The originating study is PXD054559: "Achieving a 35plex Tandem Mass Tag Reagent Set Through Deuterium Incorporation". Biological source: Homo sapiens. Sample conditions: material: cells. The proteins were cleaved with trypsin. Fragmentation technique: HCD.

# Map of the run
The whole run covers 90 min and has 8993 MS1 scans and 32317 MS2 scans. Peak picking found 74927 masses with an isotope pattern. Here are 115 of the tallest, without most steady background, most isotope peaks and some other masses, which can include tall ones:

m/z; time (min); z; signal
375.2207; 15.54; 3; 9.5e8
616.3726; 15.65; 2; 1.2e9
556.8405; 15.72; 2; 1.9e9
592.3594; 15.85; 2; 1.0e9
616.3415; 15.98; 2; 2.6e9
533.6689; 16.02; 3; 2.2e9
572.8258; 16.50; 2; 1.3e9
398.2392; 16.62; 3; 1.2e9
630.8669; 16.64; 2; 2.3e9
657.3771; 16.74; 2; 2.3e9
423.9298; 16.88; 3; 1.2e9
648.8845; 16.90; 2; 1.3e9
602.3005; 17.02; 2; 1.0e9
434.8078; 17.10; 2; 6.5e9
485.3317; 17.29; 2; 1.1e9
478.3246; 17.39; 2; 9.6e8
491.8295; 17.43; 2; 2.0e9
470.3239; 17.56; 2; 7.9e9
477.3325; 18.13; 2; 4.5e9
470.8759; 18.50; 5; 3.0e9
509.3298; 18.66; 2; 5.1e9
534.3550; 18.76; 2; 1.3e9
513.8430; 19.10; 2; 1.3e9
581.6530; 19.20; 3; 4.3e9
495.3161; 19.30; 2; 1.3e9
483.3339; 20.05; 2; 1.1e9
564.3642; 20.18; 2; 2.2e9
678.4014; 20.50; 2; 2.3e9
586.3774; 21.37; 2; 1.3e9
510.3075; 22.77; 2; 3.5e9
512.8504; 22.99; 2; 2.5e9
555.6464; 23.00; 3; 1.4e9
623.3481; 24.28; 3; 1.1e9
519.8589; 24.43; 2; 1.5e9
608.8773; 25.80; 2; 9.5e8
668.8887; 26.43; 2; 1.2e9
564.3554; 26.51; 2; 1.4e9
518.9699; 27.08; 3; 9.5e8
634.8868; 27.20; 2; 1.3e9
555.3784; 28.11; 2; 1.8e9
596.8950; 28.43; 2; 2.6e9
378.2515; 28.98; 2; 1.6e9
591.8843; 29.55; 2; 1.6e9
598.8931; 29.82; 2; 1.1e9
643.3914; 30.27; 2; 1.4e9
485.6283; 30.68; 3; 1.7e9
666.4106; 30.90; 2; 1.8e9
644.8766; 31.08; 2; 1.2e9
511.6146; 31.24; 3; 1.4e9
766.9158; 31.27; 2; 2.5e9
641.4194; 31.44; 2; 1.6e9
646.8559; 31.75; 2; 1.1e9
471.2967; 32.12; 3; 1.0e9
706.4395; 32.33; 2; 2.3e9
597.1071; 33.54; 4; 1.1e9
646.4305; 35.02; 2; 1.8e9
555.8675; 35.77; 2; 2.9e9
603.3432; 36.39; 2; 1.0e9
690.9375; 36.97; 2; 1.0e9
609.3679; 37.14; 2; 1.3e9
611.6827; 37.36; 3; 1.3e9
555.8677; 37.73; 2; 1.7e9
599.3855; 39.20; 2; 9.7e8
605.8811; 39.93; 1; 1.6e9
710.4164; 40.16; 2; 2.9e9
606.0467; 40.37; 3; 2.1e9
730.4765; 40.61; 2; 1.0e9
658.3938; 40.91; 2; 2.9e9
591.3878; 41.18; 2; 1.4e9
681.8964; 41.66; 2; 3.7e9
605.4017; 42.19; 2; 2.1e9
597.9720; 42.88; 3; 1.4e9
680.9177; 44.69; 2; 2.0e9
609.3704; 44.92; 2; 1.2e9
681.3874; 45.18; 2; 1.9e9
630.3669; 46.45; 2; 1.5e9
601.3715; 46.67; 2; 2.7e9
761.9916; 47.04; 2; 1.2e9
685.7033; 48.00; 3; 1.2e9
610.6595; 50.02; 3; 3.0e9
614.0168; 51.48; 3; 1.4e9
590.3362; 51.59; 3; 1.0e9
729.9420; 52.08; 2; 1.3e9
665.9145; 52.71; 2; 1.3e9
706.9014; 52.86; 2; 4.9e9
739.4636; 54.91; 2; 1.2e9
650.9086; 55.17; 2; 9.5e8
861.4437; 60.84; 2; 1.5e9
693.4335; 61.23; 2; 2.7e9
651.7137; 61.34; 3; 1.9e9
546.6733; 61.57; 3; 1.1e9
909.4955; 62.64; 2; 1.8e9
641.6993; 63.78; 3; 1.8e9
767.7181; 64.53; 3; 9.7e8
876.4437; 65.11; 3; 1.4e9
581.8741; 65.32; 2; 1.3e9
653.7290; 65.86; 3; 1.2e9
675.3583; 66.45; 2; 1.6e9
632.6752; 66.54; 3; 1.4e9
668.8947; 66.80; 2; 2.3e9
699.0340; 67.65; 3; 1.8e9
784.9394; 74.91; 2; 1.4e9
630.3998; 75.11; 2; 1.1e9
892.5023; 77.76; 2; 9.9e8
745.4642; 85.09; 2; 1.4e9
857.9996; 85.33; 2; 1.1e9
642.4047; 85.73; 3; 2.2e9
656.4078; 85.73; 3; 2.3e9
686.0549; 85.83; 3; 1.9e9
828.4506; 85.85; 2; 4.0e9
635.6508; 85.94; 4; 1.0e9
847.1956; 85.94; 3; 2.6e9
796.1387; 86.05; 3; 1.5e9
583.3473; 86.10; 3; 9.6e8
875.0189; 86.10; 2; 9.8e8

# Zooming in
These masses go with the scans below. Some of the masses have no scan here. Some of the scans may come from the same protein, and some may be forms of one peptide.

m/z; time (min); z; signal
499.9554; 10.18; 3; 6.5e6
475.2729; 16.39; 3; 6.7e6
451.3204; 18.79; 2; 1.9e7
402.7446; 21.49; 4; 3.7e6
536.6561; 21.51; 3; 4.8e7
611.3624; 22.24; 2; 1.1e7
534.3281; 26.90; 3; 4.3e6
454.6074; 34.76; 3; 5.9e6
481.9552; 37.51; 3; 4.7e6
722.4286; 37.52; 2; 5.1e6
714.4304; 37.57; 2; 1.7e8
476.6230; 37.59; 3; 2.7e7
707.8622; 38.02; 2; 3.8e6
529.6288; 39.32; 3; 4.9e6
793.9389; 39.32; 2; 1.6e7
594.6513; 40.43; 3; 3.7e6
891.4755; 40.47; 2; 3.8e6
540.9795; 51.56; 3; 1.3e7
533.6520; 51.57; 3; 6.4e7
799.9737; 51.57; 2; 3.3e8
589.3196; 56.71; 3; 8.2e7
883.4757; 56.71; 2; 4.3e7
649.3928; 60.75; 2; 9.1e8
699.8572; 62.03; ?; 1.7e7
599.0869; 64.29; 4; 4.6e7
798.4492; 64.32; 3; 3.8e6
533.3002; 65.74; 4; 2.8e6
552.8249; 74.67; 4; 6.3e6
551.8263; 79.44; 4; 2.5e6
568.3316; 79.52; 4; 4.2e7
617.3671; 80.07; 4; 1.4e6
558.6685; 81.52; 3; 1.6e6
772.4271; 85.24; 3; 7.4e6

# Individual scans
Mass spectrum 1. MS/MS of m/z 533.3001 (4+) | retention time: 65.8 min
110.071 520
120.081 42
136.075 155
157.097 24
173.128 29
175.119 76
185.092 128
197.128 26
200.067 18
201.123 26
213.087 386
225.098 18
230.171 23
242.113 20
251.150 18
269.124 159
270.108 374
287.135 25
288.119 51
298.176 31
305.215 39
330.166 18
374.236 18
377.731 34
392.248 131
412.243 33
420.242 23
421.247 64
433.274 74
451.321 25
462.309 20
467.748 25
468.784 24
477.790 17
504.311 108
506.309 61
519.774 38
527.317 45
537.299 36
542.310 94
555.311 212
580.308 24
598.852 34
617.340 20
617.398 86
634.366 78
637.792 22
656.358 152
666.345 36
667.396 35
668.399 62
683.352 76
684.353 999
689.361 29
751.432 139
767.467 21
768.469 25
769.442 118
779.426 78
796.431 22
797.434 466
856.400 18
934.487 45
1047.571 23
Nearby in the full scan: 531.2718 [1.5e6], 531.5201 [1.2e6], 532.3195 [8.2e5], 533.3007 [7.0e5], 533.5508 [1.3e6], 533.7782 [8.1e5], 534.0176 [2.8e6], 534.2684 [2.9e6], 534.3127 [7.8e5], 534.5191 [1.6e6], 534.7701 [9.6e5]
Call: [+304.2071]-QALHSLELHYQAFLR, probability 0.99
Marked peaks: 110.071 (imm H); 797.434 (y6); 136.075 (imm Y); 504.311 (b2); 542.310 (b7^2); 617.398 (b3); 634.366 (y5); 175.119 (y1); 433.274 (b1); 421.247 (b5^2); 506.309 (y4); 934.487 (y7); 120.081 (imm F); 305.215 (tag ion); 598.852 (b8^2); 377.731 (b4^2); 412.243 (b5-H2O^2); 467.748 (y7^2); 468.784 (b6-H2O^2); 1047.571 (y8); 617.340 (y5-NH3); 330.166 (int. SLE); 477.790 (b6^2)

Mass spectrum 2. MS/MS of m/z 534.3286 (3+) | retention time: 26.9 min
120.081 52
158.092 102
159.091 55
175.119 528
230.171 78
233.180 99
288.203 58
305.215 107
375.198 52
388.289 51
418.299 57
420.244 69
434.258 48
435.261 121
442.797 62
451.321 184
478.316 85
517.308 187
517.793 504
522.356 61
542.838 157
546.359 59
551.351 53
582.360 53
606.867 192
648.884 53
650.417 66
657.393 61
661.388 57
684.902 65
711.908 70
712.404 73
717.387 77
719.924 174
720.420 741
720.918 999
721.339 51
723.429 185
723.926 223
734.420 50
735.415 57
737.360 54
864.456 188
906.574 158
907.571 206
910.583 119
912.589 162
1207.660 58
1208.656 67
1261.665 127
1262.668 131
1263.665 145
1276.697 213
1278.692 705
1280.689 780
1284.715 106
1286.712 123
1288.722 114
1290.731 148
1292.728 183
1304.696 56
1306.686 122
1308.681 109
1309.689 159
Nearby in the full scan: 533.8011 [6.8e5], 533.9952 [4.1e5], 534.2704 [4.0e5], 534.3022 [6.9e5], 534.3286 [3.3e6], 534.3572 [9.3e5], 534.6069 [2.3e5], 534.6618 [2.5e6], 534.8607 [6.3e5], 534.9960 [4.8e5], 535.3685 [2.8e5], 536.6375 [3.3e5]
Call: [+304.2071]-K[+304.2071]FAEQTLR, probability 0.99
Marked peaks: 175.119 (y1); 606.867 (b5^2); 864.456 (y7); 517.308 (y4); 542.838 (b4^2); 305.215 (tag ion); 158.092 (y1-NH3); 478.316 (b3^2); 717.387 (y6); 442.797 (b2^2); 657.393 (b6^2); 288.203 (y2); 648.884 (b6-NH3^2); 120.081 (imm F)

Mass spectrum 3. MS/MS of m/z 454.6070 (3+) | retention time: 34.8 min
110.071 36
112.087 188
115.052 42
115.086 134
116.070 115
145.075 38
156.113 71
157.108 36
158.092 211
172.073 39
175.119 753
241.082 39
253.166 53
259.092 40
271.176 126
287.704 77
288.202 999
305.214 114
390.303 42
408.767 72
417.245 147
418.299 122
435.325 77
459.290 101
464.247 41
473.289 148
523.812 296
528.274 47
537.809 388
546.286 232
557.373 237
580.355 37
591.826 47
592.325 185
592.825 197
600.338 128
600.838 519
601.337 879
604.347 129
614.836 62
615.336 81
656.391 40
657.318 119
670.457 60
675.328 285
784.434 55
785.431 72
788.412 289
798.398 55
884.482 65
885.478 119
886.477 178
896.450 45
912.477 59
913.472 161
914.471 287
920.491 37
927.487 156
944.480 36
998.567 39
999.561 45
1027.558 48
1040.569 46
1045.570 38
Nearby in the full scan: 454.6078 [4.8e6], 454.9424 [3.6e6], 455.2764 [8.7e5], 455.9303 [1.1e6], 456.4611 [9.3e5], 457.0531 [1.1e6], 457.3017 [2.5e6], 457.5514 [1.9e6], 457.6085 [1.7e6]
Call: [+304.2071]-LRIEEEIR, probability 0.99
Marked peaks: 288.202 (y2); 175.119 (y1); 537.809 (b6^2); 788.412 (y6); 675.328 (y5); 557.373 (b2-NH3); 546.286 (y4); 158.092 (y1-NH3); 112.087 (imm R-NH3); 927.487 (y7-NH3); 473.289 (b5^2); 417.245 (y3); 271.176 (y2-NH3); 418.299 (b1); 657.318 (y5-H2O); 305.214 (tag ion); 287.704 (b2^2); 408.767 (b4^2); 670.457 (b3-NH3); 528.274 (y4-H2O); 390.303 (a1); 464.247 (y7-NH3^2); 259.092 (int. EE); 241.082 (int. EE-H2O); 157.108 (y1-H2O)

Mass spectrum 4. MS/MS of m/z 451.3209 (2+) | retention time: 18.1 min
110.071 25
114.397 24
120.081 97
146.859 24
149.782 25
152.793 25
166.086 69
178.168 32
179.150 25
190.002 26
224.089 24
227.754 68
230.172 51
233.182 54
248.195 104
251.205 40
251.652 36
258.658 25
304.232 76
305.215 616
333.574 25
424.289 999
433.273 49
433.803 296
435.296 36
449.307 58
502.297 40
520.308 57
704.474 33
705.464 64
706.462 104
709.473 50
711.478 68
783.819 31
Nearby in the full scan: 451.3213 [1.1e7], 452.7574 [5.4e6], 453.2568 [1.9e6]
Call: no reliable match

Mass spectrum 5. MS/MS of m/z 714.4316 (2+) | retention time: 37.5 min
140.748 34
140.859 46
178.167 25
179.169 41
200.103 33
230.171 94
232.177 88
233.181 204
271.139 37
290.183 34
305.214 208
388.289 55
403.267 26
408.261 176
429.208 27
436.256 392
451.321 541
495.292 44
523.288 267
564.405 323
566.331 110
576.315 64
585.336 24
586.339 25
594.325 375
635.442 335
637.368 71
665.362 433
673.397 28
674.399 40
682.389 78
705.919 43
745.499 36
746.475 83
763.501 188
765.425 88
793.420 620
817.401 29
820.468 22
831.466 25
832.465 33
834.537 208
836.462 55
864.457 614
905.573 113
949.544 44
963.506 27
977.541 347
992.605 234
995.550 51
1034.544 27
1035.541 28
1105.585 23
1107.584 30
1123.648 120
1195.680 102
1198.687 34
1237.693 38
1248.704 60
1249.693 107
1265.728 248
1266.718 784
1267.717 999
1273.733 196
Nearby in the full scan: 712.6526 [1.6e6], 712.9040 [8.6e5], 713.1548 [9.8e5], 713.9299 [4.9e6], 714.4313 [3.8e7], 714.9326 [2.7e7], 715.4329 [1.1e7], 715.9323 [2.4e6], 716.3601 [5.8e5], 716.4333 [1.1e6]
Call: [+304.2071]-MSAAQALK[+304.2071], probability 0.99
Marked peaks: 793.420 (b5); 864.457 (b6); 451.321 (y1); 665.362 (b4); 436.256 (b1); 594.325 (b3); 977.541 (b7); 635.442 (y3); 564.405 (y2); 523.288 (b2); 992.605 (y7); 305.214 (tag ion); 834.537 (y5); 763.501 (y4); 408.261 (a1); 905.573 (y6); 566.331 (a3); 765.425 (a5); 746.475 (y4-NH3); 637.368 (a4); 576.315 (b3-H2O); 836.462 (a6); 495.292 (a2); 949.544 (a7); 705.919 (precursor-NH3^2); 271.139 (int. AAQ); 200.103 (int. AQ)

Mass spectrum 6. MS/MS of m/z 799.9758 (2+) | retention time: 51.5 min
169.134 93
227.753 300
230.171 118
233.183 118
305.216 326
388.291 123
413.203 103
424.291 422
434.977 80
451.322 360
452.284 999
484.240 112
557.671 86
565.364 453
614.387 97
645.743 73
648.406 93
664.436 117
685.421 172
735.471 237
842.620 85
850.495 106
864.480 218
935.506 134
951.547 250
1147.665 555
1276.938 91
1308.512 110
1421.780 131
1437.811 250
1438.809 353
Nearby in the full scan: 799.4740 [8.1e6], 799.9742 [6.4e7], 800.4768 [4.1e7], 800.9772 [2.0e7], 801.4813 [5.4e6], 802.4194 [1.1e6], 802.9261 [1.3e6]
Call: [+304.2071]-FPVTDAVNK[+304.2071], probability 0.99
Marked peaks: 452.284 (b1); 1147.665 (y8); 565.364 (y2); 424.291 (a1); 451.322 (y1); 305.216 (tag ion); 951.547 (y6); 735.471 (y4); 864.480 (b5); 935.506 (b6); 664.436 (y3); 484.240 (int. PVTDA); 850.495 (y5); 413.203 (int. PVTD); 648.406 (b3)

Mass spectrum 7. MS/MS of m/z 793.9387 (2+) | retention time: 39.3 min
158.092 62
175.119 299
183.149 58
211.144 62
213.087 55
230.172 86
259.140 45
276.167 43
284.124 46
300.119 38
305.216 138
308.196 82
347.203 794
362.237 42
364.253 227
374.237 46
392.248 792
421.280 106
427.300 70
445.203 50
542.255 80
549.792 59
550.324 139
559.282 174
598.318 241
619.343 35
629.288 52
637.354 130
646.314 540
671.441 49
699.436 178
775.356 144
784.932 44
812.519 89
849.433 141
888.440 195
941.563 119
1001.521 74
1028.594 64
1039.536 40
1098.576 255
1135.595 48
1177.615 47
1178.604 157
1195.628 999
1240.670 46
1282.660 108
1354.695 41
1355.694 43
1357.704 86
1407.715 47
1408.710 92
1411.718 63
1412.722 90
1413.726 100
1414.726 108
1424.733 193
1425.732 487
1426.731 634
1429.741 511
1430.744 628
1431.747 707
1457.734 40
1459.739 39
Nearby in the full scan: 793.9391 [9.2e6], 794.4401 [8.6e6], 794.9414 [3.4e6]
Call: [+304.2071]-SPPLLESPDATR, probability 0.99
Marked peaks: 1195.628 (y11); 347.203 (y3); 392.248 (b1); 646.314 (y6); 175.119 (y1); 1098.576 (y10); 598.318 (y11^2); 364.253 (a1); 888.440 (y8); 699.436 (b4); 559.282 (y5); 1178.604 (y11-NH3); 775.356 (y7); 550.324 (int. PPLLE); 305.216 (tag ion); 637.354 (int. PPLLES); 941.563 (b6); 421.280 (int. PPLL); 812.519 (b5); 308.196 (int. PPL); 542.255 (y5-NH3); 1001.521 (y9); 1028.594 (b7); 211.144 (int. PL); 158.092 (y1-NH3); 549.792 (y10^2); 183.149 (int. PL-CO); 213.087 (int. PD); 629.288 (y6-NH3); 445.203 (y4-NH3); 671.441 (a4); 1177.615 (y11-H2O); 1240.670 (b9); 284.124 (int. PDA); 259.140 (y2-NH3); 784.932 (precursor-H2O^2); 276.167 (y2); 300.119 (int. SPD)

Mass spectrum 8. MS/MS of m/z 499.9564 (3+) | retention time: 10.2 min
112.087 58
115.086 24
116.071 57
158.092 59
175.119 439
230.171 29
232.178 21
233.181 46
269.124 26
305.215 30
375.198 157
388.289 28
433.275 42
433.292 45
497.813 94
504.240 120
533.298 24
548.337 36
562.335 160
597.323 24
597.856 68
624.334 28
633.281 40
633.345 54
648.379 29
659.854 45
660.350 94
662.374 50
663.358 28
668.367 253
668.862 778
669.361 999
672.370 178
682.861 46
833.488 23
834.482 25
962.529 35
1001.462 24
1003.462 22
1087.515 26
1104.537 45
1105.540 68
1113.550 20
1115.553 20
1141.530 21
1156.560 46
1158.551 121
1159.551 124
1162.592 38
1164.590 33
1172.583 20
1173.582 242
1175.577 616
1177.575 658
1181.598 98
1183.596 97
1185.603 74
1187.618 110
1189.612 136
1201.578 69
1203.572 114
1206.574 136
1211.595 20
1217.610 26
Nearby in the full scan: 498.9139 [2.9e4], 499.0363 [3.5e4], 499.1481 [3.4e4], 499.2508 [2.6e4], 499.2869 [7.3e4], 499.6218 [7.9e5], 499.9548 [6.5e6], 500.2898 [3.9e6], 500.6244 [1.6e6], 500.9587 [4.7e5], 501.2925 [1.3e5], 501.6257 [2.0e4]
Call: [+304.2071]-QK[+304.2071]EEAER, probability 0.90 / [+304.2071]-QK[+304.2071]EEEAR, probability 0.05
Marked peaks (best match): 175.119 (y1); 562.335 (b4^2); 375.198 (y3); 504.240 (y4); 497.813 (b3^2); 597.856 (b5^2); 158.092 (y1-NH3); 112.087 (imm R-NH3); 662.374 (b6^2); 433.292 (b2^2); 433.275 (b1); 633.281 (y5); 305.215 (tag ion); 533.298 (y6^2)

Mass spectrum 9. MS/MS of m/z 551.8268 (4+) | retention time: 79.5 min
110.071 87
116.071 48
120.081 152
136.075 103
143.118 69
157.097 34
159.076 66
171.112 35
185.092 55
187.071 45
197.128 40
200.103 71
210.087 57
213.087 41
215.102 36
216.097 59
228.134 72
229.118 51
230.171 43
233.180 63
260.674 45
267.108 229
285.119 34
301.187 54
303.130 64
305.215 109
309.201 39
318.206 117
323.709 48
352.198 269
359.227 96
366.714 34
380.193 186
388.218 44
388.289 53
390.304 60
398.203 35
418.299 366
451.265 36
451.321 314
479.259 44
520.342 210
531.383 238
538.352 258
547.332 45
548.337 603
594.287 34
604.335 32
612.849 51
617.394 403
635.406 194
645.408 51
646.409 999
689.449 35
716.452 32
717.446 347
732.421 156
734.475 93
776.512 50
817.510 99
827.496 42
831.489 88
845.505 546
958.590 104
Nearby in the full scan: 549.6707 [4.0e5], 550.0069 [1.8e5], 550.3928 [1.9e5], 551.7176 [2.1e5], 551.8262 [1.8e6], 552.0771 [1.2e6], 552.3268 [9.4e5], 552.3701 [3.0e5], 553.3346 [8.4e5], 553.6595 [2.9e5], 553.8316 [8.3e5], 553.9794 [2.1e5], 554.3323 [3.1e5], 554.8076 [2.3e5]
Call: unidentified

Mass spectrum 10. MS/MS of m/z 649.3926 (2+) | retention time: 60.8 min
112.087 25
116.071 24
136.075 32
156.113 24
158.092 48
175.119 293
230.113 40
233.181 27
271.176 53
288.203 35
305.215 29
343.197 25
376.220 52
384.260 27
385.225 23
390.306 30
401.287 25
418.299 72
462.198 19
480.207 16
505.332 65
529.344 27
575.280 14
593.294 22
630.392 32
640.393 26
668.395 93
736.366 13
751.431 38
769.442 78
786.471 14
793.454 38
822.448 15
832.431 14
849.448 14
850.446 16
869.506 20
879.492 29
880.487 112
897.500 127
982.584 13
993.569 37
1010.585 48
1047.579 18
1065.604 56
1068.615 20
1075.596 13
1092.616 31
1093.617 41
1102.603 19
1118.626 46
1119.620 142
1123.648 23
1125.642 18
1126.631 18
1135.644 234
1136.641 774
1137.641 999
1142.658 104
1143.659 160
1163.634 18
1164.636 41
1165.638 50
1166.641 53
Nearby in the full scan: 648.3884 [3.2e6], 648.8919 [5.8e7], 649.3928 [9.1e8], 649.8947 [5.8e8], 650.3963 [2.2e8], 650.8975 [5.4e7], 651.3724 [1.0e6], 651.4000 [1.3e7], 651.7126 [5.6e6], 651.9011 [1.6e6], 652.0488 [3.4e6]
Call: [+304.2071]-LSYTQLLR, probability 0.99
Marked peaks: 175.119 (y1); 897.500 (b5); 880.487 (y7); 668.395 (b3); 769.442 (b4); 418.299 (b1); 505.332 (b2); 271.176 (y2-NH3); 158.092 (y1-NH3); 1010.585 (b6); 793.454 (y6); 751.431 (b4-H2O); 288.203 (y2); 630.392 (y5); 136.075 (imm Y); 390.306 (a1); 879.492 (b5-H2O); 305.215 (tag ion); 529.344 (y4); 384.260 (y3-NH3); 640.393 (precursor-H2O^2); 343.197 (int. TQL); 112.087 (imm R-NH3); 401.287 (y3); 869.506 (a5); 480.207 (int. SYTQ); 982.584 (a6)

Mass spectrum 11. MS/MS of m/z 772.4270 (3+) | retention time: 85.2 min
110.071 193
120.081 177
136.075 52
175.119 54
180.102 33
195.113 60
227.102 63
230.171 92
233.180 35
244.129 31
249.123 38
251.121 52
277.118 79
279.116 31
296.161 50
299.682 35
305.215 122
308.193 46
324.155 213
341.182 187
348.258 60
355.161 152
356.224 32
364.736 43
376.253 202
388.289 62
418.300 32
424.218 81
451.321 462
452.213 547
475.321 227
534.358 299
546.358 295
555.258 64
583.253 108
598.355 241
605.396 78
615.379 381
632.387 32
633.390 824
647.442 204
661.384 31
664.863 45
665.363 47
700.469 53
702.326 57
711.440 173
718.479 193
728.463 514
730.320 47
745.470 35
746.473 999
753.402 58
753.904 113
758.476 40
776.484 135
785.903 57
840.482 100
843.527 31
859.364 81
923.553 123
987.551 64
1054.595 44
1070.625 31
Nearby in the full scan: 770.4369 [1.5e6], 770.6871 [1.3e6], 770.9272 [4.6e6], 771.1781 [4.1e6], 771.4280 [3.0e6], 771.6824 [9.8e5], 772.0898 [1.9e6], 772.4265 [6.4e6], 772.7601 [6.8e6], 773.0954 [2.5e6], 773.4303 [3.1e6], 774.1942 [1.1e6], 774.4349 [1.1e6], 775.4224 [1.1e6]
Call: [+304.2071]-AVASLPPEQMFELM[+15.9949]K[+304.2071], probability 0.99
Marked peaks: 746.473 (b5); 633.390 (b4); 452.213 (int. PPEQ); 728.463 (b5-H2O); 451.321 (y1); 615.379 (b4-H2O); 534.358 (y2-CH4SO); 546.358 (b3); 598.355 (y2); 475.321 (b2); 324.155 (int. PPE); 647.442 (y3-CH4SO); 376.253 (b1); 718.479 (a5); 120.081 (imm F); 711.440 (y3); 355.161 (int. PEQ); 776.484 (y4-CH4SO); 923.553 (y5-CH4SO); 305.215 (tag ion); 583.253 (int. PPEQM); 840.482 (y4); 277.118 (int. FE); 605.396 (a4); 987.551 (y5); 227.102 (int. PE); 348.258 (a1); 195.113 (int. PP); 251.121 (int. MF-CO); 730.320 (int. PPEQMF); 1054.595 (y6-CH4SO); 249.123 (int. FE-CO); 299.682 (y2^2); 356.224 (y3^2); 843.527 (b6); 279.116 (int. MF)

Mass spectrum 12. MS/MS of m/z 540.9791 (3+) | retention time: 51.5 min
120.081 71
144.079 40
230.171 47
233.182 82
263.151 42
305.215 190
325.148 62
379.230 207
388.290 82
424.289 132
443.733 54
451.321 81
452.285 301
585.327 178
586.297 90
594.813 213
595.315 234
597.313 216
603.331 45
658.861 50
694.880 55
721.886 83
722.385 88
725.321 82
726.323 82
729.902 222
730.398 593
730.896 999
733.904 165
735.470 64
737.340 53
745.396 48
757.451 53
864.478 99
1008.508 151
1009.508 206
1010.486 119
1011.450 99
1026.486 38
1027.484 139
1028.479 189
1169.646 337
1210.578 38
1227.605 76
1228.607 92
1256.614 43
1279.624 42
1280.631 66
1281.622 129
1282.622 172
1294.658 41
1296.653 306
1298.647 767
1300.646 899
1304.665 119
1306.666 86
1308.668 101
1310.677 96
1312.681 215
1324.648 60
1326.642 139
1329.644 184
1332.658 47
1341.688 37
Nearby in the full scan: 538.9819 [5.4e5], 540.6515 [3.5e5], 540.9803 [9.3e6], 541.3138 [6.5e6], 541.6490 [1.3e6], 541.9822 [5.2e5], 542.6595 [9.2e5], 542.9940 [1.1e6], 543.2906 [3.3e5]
Call: unidentified

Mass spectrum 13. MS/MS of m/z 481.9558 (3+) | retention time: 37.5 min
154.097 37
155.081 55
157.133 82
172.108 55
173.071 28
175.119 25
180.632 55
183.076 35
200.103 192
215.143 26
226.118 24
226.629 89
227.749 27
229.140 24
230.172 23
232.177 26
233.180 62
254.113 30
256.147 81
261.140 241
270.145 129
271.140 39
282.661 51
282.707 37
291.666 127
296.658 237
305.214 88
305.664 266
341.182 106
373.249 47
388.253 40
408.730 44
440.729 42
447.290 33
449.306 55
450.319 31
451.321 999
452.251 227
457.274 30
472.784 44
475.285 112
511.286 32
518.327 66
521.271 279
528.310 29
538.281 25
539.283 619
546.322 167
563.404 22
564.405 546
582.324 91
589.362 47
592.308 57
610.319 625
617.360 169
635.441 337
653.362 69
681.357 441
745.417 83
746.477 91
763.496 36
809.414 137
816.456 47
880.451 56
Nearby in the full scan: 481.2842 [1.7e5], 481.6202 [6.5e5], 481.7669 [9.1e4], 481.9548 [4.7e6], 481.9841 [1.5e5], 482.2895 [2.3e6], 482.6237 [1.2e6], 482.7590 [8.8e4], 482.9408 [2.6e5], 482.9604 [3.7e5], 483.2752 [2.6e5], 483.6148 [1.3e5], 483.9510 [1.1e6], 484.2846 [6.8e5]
Against scan 5, this peptide measures about 16.00 Da heavier. The peaks in common include that scan's y1, y2, y3 and y4. Shifted by that mass: scan 5's b1 to 452.251, b2 to 539.283, b3 to 610.319, b4 to 681.357, b5 to 809.414.
Call: [+304.2071]-M[+15.9949]SAAQALK[+304.2071], probability 0.99
Marked peaks: 451.321 (y1); 610.319 (b3); 539.283 (b2); 564.405 (y2); 681.357 (b4); 635.441 (y3); 521.271 (b2-H2O); 452.251 (b1); 200.103 (int. AQ); 617.360 (b4-CH4SO); 546.322 (b3-CH4SO); 809.414 (b5); 475.285 (b2-CH4SO); 746.477 (y4-NH3); 582.324 (a3); 305.214 (tag ion); 745.417 (b5-CH4SO); 653.362 (a4); 592.308 (b3-H2O); 880.451 (b6); 172.108 (int. AQ-CO); 816.456 (b6-CH4SO); 271.140 (int. AAQ); 282.707 (y2^2); 763.496 (y4); 511.286 (a2)

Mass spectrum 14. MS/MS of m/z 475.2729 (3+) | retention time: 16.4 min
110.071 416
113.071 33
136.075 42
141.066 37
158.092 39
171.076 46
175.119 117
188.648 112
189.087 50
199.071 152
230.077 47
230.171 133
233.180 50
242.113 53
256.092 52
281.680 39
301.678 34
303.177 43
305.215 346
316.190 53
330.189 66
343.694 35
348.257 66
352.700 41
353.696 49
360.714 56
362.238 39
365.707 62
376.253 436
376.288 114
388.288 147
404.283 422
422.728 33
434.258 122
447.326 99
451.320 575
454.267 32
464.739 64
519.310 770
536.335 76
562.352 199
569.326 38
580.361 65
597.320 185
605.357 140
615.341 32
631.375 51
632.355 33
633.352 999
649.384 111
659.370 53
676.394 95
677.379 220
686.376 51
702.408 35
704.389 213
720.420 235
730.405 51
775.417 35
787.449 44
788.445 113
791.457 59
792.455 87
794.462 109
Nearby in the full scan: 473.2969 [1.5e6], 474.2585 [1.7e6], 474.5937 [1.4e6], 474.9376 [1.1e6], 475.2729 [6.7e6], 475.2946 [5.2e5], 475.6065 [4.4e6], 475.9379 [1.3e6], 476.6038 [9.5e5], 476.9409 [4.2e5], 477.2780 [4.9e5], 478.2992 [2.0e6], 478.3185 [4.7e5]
Call: [+304.2071]-VDNAAS[-18.0106]EK[+304.2071], probability 0.85 / [+304.2071]-VDNAASE[-18.0106]K[+304.2071], probability 0.05
Marked peaks (best match): 633.352 (b3); 519.310 (b2); 451.320 (y1); 404.283 (b1); 305.215 (tag ion); 720.420 (y4); 704.389 (b4); 562.352 (y2-H2O); 199.071 (int. S[-18.0106]E); 605.357 (a3); 376.288 (a1); 649.384 (y3); 676.394 (a4); 580.361 (y2); 791.457 (y5); 360.714 (y4^2); 316.190 (y3-H2O^2); 686.376 (b4-H2O); 631.375 (y3-H2O); 230.077 (int. DN); 171.076 (int. S[-18.0106]E-CO); 281.680 (y2-H2O^2); 141.066 (int. AS[-18.0106]); 702.408 (y4-H2O); 632.355 (y3-NH3); 113.071 (int. AS[-18.0106]-CO); 615.341 (b3-H2O)

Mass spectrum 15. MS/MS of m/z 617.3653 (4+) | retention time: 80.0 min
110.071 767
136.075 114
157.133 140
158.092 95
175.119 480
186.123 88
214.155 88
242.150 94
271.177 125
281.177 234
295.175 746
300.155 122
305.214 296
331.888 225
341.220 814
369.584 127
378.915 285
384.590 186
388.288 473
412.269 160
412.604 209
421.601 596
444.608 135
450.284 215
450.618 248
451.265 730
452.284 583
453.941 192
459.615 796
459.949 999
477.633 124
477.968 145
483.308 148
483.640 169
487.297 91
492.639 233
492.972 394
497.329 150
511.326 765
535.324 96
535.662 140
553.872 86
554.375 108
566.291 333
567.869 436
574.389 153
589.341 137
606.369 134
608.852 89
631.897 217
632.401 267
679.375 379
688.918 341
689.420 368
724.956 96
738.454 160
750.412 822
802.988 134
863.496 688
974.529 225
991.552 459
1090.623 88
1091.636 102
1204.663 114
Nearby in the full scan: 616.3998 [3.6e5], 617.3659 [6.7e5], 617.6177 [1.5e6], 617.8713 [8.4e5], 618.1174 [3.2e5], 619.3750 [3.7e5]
Call: [+304.2071]-FHK[+304.2071]LQNVQIALDYLR, probability 0.99
Marked peaks: 459.949 (b6^3+i); 750.412 (y6); 341.220 (b3^3); 459.615 (b6^3); 110.071 (imm H); 511.326 (b3^2); 295.175 (b2^2); 451.265 (y3); 863.496 (y7); 421.601 (b5^3); 452.284 (b1); 175.119 (y1); 991.552 (y8); 567.869 (b4^2); 492.972 (b7^3+i); 679.375 (y5); 689.420 (b6^2+i); 688.918 (b6^2); 566.291 (y4); 305.214 (tag ion); 378.915 (b4^3); 632.401 (b5^2+i); 492.639 (b7^3); 974.529 (y8-NH3); 631.897 (b5^2); 738.454 (b7^2); 535.662 (b8^3+i); 589.341 (b2); 271.177 (y2-NH3); 300.155 (int. ALD); 1204.663 (y10); 136.075 (imm Y); 1091.636 (y9+i); 535.324 (b8^3); 158.092 (y1-NH3); 242.150 (int. LQ); 214.155 (int. LQ-CO); 1090.623 (y9)

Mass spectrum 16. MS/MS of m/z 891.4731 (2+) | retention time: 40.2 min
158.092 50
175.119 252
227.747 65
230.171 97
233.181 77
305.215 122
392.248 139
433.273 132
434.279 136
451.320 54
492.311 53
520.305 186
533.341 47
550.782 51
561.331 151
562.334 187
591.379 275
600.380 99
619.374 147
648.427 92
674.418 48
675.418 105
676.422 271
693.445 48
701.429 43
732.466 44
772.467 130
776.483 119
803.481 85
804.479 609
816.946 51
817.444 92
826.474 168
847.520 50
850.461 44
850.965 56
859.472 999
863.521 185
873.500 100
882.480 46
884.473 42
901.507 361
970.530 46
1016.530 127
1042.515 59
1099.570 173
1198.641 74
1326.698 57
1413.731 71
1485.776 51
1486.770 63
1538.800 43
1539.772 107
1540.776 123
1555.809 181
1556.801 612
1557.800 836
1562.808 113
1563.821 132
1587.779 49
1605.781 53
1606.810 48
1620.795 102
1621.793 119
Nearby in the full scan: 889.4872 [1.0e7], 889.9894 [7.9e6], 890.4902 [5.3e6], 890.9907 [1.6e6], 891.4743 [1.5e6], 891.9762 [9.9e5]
Call: [+304.2071]-SQVM[+15.9949]DEATALQLR, probability 0.99
Marked peaks: 859.472 (precursor-CH4SO^2); 901.507 (y8); 591.379 (a3); 175.119 (y1); 520.305 (b2); 1099.570 (y10-CH4SO); 619.374 (b3); 392.248 (b1); 772.467 (y7); 1016.530 (y9); 305.215 (tag ion); 600.380 (y5); 1198.641 (y11-CH4SO); 1326.698 (y12-CH4SO); 492.311 (a2); 158.092 (y1-NH3); 701.429 (y6); 884.473 (y8-NH3)

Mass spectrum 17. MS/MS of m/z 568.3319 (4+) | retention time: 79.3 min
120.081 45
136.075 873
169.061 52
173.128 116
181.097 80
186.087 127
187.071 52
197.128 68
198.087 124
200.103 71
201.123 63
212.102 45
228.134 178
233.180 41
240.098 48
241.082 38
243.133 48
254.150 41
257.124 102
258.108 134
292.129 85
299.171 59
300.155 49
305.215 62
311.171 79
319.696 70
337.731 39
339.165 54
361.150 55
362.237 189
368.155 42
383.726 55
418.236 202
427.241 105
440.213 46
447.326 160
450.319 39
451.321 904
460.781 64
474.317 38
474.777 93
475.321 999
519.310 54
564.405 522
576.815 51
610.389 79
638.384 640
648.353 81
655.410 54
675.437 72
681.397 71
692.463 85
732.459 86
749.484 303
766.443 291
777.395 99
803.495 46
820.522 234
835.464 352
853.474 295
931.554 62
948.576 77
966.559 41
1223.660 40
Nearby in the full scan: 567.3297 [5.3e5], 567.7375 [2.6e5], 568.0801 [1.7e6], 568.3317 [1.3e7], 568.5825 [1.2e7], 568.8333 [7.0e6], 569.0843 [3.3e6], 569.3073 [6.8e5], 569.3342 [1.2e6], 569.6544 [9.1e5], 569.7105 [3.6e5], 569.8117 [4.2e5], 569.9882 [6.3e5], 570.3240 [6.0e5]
Call: [+304.2071]-GIYQSLEGAVQAGQLK[+304.2071], probability 0.99
Marked peaks: 475.321 (b2); 451.321 (y1); 136.075 (imm Y); 638.384 (b3); 564.405 (y2); 835.464 (b5-H2O); 749.484 (y4); 853.474 (b5); 766.443 (b4); 820.522 (y5); 362.237 (b1); 228.134 (int. VQ); 447.326 (a2); 258.108 (int. EGA); 186.087 (int. GQ); 173.128 (int. SL-CO); 257.124 (int. QAG); 732.459 (y4-NH3); 292.129 (int. YQ); 692.463 (y3); 610.389 (a3); 948.576 (y6); 675.437 (y3-NH3); 200.103 (int. QA); 201.123 (int. SL); 305.215 (tag ion); 931.554 (y6-NH3); 299.171 (int. AVQ); 187.071 (int. EG); 169.061 (int. EG-H2O); 300.155 (int. LEG); 240.098 (int. EGA-H2O); 243.133 (int. LE); 803.495 (y5-NH3); 966.559 (b6); 1223.660 (b9)

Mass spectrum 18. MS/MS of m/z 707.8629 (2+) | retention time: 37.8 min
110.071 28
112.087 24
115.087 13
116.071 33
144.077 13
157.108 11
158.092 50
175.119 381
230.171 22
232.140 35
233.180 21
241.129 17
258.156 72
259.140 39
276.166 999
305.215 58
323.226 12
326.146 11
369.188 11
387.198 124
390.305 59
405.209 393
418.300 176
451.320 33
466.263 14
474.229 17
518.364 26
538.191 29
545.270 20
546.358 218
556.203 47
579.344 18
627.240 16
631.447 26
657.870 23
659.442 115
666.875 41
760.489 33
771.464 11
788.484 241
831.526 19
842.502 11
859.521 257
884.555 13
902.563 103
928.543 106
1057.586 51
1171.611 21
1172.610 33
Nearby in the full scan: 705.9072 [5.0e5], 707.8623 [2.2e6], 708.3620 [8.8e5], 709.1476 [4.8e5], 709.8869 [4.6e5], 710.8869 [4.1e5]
Call: [+304.2071]-LQLEAC[+47.9847]ETR, probability 0.90
Marked peaks: 276.166 (y2); 405.209 (y3); 175.119 (y1); 859.521 (b5); 788.484 (b4); 546.358 (b2); 418.300 (b1); 387.198 (y3-H2O); 659.442 (b3); 258.156 (y2-H2O); 390.305 (a1); 305.215 (tag ion); 158.092 (y1-NH3); 556.203 (y4); 259.140 (y2-NH3); 760.489 (a4); 538.191 (y4-H2O); 631.447 (a3); 518.364 (a2); 112.087 (imm R-NH3); 831.526 (a5); 627.240 (y5); 157.108 (y1-H2O); 842.502 (b5-NH3); 771.464 (b4-NH3)

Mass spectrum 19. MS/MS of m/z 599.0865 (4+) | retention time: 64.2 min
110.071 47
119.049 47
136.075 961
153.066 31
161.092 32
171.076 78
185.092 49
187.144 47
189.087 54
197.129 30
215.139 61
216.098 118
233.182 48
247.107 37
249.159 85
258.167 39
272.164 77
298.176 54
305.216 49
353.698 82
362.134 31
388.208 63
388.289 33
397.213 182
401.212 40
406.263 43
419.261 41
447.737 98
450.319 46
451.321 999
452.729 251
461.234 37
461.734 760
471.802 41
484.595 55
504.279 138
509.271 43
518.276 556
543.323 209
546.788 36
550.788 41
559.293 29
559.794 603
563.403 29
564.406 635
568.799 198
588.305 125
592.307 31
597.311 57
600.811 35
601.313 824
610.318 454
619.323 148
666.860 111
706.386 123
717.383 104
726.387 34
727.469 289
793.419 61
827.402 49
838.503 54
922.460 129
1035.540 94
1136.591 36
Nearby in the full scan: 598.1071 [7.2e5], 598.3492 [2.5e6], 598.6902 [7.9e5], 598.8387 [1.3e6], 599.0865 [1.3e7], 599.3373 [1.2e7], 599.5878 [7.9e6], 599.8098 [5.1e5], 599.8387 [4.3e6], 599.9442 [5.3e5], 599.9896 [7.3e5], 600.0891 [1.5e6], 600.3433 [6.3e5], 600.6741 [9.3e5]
Call: [+304.2071]-THYSELTTLTSQYIK[+304.2071], probability 0.99
Marked peaks: 451.321 (y1); 136.075 (imm Y); 461.734 (b5^2); 564.406 (y2); 559.794 (b7-H2O^2); 518.276 (b6^2); 610.318 (b8-H2O^2); 727.469 (y3); 452.729 (b5-H2O^2); 543.323 (b2); 568.799 (b7^2); 397.213 (b4^2); 619.323 (b8^2); 922.460 (b5); 706.386 (b3); 216.098 (int. SQ); 666.860 (b9-H2O^2); 717.383 (b10-H2O^2); 1035.540 (b6); 353.698 (b3^2); 171.076 (int. TS-H2O); 272.164 (b2^2); 388.208 (b4-H2O^2); 215.139 (int. LT); 793.419 (b4); 189.087 (int. TS); 838.503 (y4-NH3); 305.216 (tag ion); 187.144 (int. LT-CO); 110.071 (imm H); 509.271 (b6-H2O^2); 406.263 (b1); 1136.591 (b7); 726.387 (b10^2); 161.092 (int. TS-CO); 197.129 (int. LT-H2O)

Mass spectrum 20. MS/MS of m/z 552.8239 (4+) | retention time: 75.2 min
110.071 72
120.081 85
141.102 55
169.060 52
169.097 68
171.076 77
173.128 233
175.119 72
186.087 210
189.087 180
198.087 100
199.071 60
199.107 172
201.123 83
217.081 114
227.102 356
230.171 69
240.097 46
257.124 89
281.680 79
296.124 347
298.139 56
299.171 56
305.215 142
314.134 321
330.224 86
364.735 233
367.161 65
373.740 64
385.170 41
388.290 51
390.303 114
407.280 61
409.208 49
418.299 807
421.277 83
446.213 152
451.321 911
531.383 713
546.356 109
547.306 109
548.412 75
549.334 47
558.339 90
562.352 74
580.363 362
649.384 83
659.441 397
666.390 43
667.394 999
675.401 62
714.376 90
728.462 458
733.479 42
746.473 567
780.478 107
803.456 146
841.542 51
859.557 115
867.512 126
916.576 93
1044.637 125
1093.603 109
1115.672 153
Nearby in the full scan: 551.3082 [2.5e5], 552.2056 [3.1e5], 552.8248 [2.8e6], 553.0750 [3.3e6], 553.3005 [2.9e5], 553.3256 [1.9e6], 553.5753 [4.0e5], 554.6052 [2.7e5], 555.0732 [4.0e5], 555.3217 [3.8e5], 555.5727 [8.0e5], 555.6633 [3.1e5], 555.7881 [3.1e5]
Call: [+304.2071]-LLQSIGQAPESISEK[+304.2071], probability 0.99
Marked peaks: 667.394 (y3); 451.321 (y1); 418.299 (b1); 531.383 (b2); 746.473 (b4); 728.462 (b4-H2O); 659.441 (b3); 580.363 (y2); 227.102 (int. PE); 296.124 (int. PES-H2O); 314.134 (int. PES); 173.128 (int. SI-CO); 186.087 (int. GQ); 189.087 (int. ES-CO); 199.107 (int. PE-CO); 1115.672 (b8); 305.215 (tag ion); 867.512 (y5); 1044.637 (b7); 859.557 (b5); 390.303 (a1); 217.081 (int. ES); 547.306 (y7^2); 1093.603 (y7); 780.478 (y4); 916.576 (b6); 257.124 (int. GQA); 201.123 (int. SI); 649.384 (y3-H2O); 281.680 (y2-H2O^2); 562.352 (y2-H2O); 169.097 (int. AP); 199.071 (int. ES-H2O); 299.171 (int. IGQ); 298.139 (int. APE); 141.102 (int. AP-CO); 841.542 (b5-H2O); 385.170 (int. APES)

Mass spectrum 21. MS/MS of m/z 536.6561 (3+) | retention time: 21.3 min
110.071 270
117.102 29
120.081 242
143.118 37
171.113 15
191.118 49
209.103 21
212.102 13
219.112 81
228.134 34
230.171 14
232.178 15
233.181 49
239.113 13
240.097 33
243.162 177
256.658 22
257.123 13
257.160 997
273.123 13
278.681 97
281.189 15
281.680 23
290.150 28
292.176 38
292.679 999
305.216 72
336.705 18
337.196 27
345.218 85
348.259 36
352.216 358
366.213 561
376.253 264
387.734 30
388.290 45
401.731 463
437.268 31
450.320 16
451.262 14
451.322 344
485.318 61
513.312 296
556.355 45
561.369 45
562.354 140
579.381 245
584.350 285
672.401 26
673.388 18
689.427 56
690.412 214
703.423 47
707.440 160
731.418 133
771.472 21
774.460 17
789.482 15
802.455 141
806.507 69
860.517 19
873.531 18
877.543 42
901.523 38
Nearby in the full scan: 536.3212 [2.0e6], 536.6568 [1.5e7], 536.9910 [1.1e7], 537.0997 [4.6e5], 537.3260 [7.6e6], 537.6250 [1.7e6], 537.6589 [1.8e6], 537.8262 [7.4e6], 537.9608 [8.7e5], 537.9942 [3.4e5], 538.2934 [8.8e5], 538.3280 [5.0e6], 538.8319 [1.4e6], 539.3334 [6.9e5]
Call: [+304.2071]-AHAFAVQQK[+304.2071], probability 0.99
Marked peaks: 292.679 (b3^2); 257.160 (b2^2); 366.213 (b4^2); 401.731 (b5^2); 451.322 (y1); 513.312 (b2); 584.350 (b3); 110.071 (imm H); 376.253 (b1); 579.381 (y2); 120.081 (imm F); 690.412 (y3-NH3); 707.440 (y3); 802.455 (b5); 562.354 (y2-NH3); 731.418 (b4); 219.112 (int. AF); 305.216 (tag ion); 806.507 (y4); 485.318 (a2); 689.427 (y3-H2O); 191.118 (int. AF-CO); 703.423 (a4); 561.369 (y2-H2O); 556.355 (a3); 877.543 (y5); 901.523 (b6); 143.118 (int. AV-CO); 348.259 (a1); 228.134 (int. VQ); 290.150 (int. AFA); 281.680 (y2-NH3^2); 209.103 (int. HA); 860.517 (y5-NH3); 873.531 (a6); 774.460 (a5); 789.482 (y4-NH3); 171.113 (int. AV); 451.262 (b6^2); 257.123 (int. QQ)

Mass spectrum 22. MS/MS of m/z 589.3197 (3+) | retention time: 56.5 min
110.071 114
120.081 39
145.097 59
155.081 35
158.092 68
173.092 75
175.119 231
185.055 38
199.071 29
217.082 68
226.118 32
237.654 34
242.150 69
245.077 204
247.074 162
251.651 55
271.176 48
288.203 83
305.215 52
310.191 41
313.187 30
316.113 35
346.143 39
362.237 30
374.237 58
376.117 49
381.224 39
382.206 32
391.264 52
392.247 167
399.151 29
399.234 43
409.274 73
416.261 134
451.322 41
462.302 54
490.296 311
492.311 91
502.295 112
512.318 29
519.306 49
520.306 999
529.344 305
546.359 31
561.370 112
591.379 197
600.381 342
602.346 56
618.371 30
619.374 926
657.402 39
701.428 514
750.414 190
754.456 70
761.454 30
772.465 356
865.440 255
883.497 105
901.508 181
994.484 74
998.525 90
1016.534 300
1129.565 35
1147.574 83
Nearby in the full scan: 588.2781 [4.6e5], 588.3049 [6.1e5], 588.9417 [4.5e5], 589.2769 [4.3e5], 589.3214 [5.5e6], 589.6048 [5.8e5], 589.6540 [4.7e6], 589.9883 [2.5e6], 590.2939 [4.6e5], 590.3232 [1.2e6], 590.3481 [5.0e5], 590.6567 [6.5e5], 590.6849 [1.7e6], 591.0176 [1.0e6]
Against scan 16, this peptide measures about 15.99 Da lighter. Shared peaks include scan 16's b2, b3, y1, y5, y6, y7, y8 and y9.
Call: [+304.2071]-SQVMDEATALQLR, probability 0.99
Marked peaks: 520.306 (b2); 619.374 (b3); 701.428 (y6); 772.465 (y7); 600.381 (y5); 529.344 (y4); 1016.534 (y9); 865.440 (b5); 175.119 (y1); 245.077 (int. DE); 591.379 (a3); 750.414 (b4); 901.508 (y8); 392.247 (b1); 247.074 (int. MD); 416.261 (y3); 502.295 (b2-H2O); 883.497 (y8-H2O); 492.311 (a2); 998.525 (y9-H2O); 288.203 (y2); 1147.574 (y10); 173.092 (int. AT); 994.484 (b6); 754.456 (y7-H2O); 242.150 (int. LQ); 217.082 (int. DE-CO); 158.092 (y1-NH3); 145.097 (int. AT-CO); 602.346 (b3-NH3); 305.215 (tag ion); 376.117 (int. MDE); 271.176 (y2-NH3); 399.234 (y3-NH3); 346.143 (int. VMD); 316.113 (int. DEA); 1129.565 (y10-H2O); 155.081 (int. AT-H2O); 313.187 (int. ALQ); 512.318 (y4-NH3)

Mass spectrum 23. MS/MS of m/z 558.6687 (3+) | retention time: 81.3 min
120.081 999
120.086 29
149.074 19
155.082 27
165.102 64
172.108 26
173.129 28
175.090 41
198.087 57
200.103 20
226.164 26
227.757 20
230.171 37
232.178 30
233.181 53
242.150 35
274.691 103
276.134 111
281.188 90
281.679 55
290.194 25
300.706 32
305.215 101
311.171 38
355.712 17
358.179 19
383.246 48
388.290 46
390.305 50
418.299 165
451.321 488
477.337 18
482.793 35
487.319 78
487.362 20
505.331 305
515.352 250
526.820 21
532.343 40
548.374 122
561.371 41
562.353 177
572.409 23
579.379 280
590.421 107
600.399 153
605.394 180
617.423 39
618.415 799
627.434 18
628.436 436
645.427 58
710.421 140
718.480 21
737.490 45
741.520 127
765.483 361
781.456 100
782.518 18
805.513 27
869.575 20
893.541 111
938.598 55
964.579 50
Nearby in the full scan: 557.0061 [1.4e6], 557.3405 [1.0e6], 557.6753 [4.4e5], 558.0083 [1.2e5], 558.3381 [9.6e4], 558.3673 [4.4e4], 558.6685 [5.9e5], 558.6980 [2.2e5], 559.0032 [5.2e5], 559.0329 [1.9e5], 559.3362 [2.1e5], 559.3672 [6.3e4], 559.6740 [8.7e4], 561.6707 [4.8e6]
Call: [+304.2071]-ISLFQAMQK[+304.2071], probability 0.99
Marked peaks: 120.081 (imm F); 618.415 (b3); 451.321 (y1); 765.483 (b4); 505.331 (b2); 579.379 (y2); 562.353 (y2-NH3); 418.299 (b1); 600.399 (b3-H2O); 710.421 (y3); 276.134 (int. FQ); 893.541 (b5); 590.421 (a3); 305.215 (tag ion); 781.456 (y4); 487.319 (b2-H2O); 281.679 (y2-NH3^2); 964.579 (b6); 390.305 (a1); 737.490 (a4); 561.371 (y2-H2O); 226.164 (y1^2); 172.108 (int. QA-CO); 290.194 (y2^2); 200.103 (int. QA); 477.337 (a2); 355.712 (y3^2)

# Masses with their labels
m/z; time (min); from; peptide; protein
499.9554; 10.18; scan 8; [+304.2071]-QK[+304.2071]EEAER; PLEC
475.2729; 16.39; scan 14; [+304.2071]-VDNAAS[-18.0106]EK[+304.2071] (site uncertain); CSTF2T (or a close relative)
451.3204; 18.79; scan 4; unassigned; -
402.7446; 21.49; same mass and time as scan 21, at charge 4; [+304.2071]-AHAFAVQQK[+304.2071]; PLEC
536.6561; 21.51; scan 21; [+304.2071]-AHAFAVQQK[+304.2071]; PLEC
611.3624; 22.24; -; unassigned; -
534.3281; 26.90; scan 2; [+304.2071]-K[+304.2071]FAEQTLR; PLEC
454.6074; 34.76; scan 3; [+304.2071]-LRIEEEIR; PLEC
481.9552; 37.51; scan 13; [+304.2071]-M[+15.9949]SAAQALK[+304.2071]; PLEC
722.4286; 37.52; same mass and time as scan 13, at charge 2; [+304.2071]-M[+15.9949]SAAQALK[+304.2071]; PLEC
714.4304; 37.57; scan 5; [+304.2071]-MSAAQALK[+304.2071]; PLEC
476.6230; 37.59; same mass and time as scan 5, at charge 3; [+304.2071]-MSAAQALK[+304.2071]; PLEC
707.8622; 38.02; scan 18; [+304.2071]-LQLEAC[+47.9847]ETR; PLEC
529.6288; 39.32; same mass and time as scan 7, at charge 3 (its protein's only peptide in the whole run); [+304.2071]-SPPLLESPDATR; SNX17 (rests on one peptide)
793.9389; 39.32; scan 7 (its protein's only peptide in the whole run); [+304.2071]-SPPLLESPDATR; SNX17 (rests on one peptide)
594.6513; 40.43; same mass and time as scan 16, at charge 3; [+304.2071]-SQVM[+15.9949]DEATALQLR; PLEC
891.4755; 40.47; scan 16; [+304.2071]-SQVM[+15.9949]DEATALQLR; PLEC
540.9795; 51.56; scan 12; unassigned; -
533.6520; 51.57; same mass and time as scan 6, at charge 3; [+304.2071]-FPVTDAVNK[+304.2071]; PLEC
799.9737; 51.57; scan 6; [+304.2071]-FPVTDAVNK[+304.2071]; PLEC
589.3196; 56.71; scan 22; [+304.2071]-SQVMDEATALQLR; PLEC
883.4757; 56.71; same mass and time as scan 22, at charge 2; [+304.2071]-SQVMDEATALQLR; PLEC
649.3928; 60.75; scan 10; [+304.2071]-LSYTQLLR; PLEC
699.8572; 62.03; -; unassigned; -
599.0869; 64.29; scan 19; [+304.2071]-THYSELTTLTSQYIK[+304.2071]; PLEC
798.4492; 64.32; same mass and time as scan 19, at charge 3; [+304.2071]-THYSELTTLTSQYIK[+304.2071]; PLEC
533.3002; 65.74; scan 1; [+304.2071]-QALHSLELHYQAFLR; PLEC
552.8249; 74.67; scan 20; [+304.2071]-LLQSIGQAPESISEK[+304.2071]; NAE1
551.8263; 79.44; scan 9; unassigned; -
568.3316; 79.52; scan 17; [+304.2071]-GIYQSLEGAVQAGQLK[+304.2071]; PLEC
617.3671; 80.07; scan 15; [+304.2071]-FHK[+304.2071]LQNVQIALDYLR; PLEC
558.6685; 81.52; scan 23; [+304.2071]-ISLFQAMQK[+304.2071]; PLEC (or a close relative)
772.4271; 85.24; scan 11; [+304.2071]-AVASLPPEQMFELM[+15.9949]K[+304.2071]; CSTF2T (or a close relative)

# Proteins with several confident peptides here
- Scans 1, 2, 3, 5, 6, 8, 10, 13, 15, 16, 17, 18, 19, 21, 22 and 23: 14 peptides of Plectin (PLEC, Q15149). These scans cover residues 234-248, 478-493, 1061-1075, 1131-1139, 1458-1472, 1585-1592, 1802-1808, 2190-2198, 2309-2316, 2923-2931, 3992-3999, 4037-4049, 4467-4475 and 4505-4512 of its 4684 residues. 1 of the peptides could also come from a close relative.
- Scans 11 and 14: 2 peptides of Cleavage stimulation factor subunit 2 tau variant (CSTF2T, Q9H0L4). These scans cover residues 89-96 and 131-145 of its 616 residues. Each could also come from a close relative.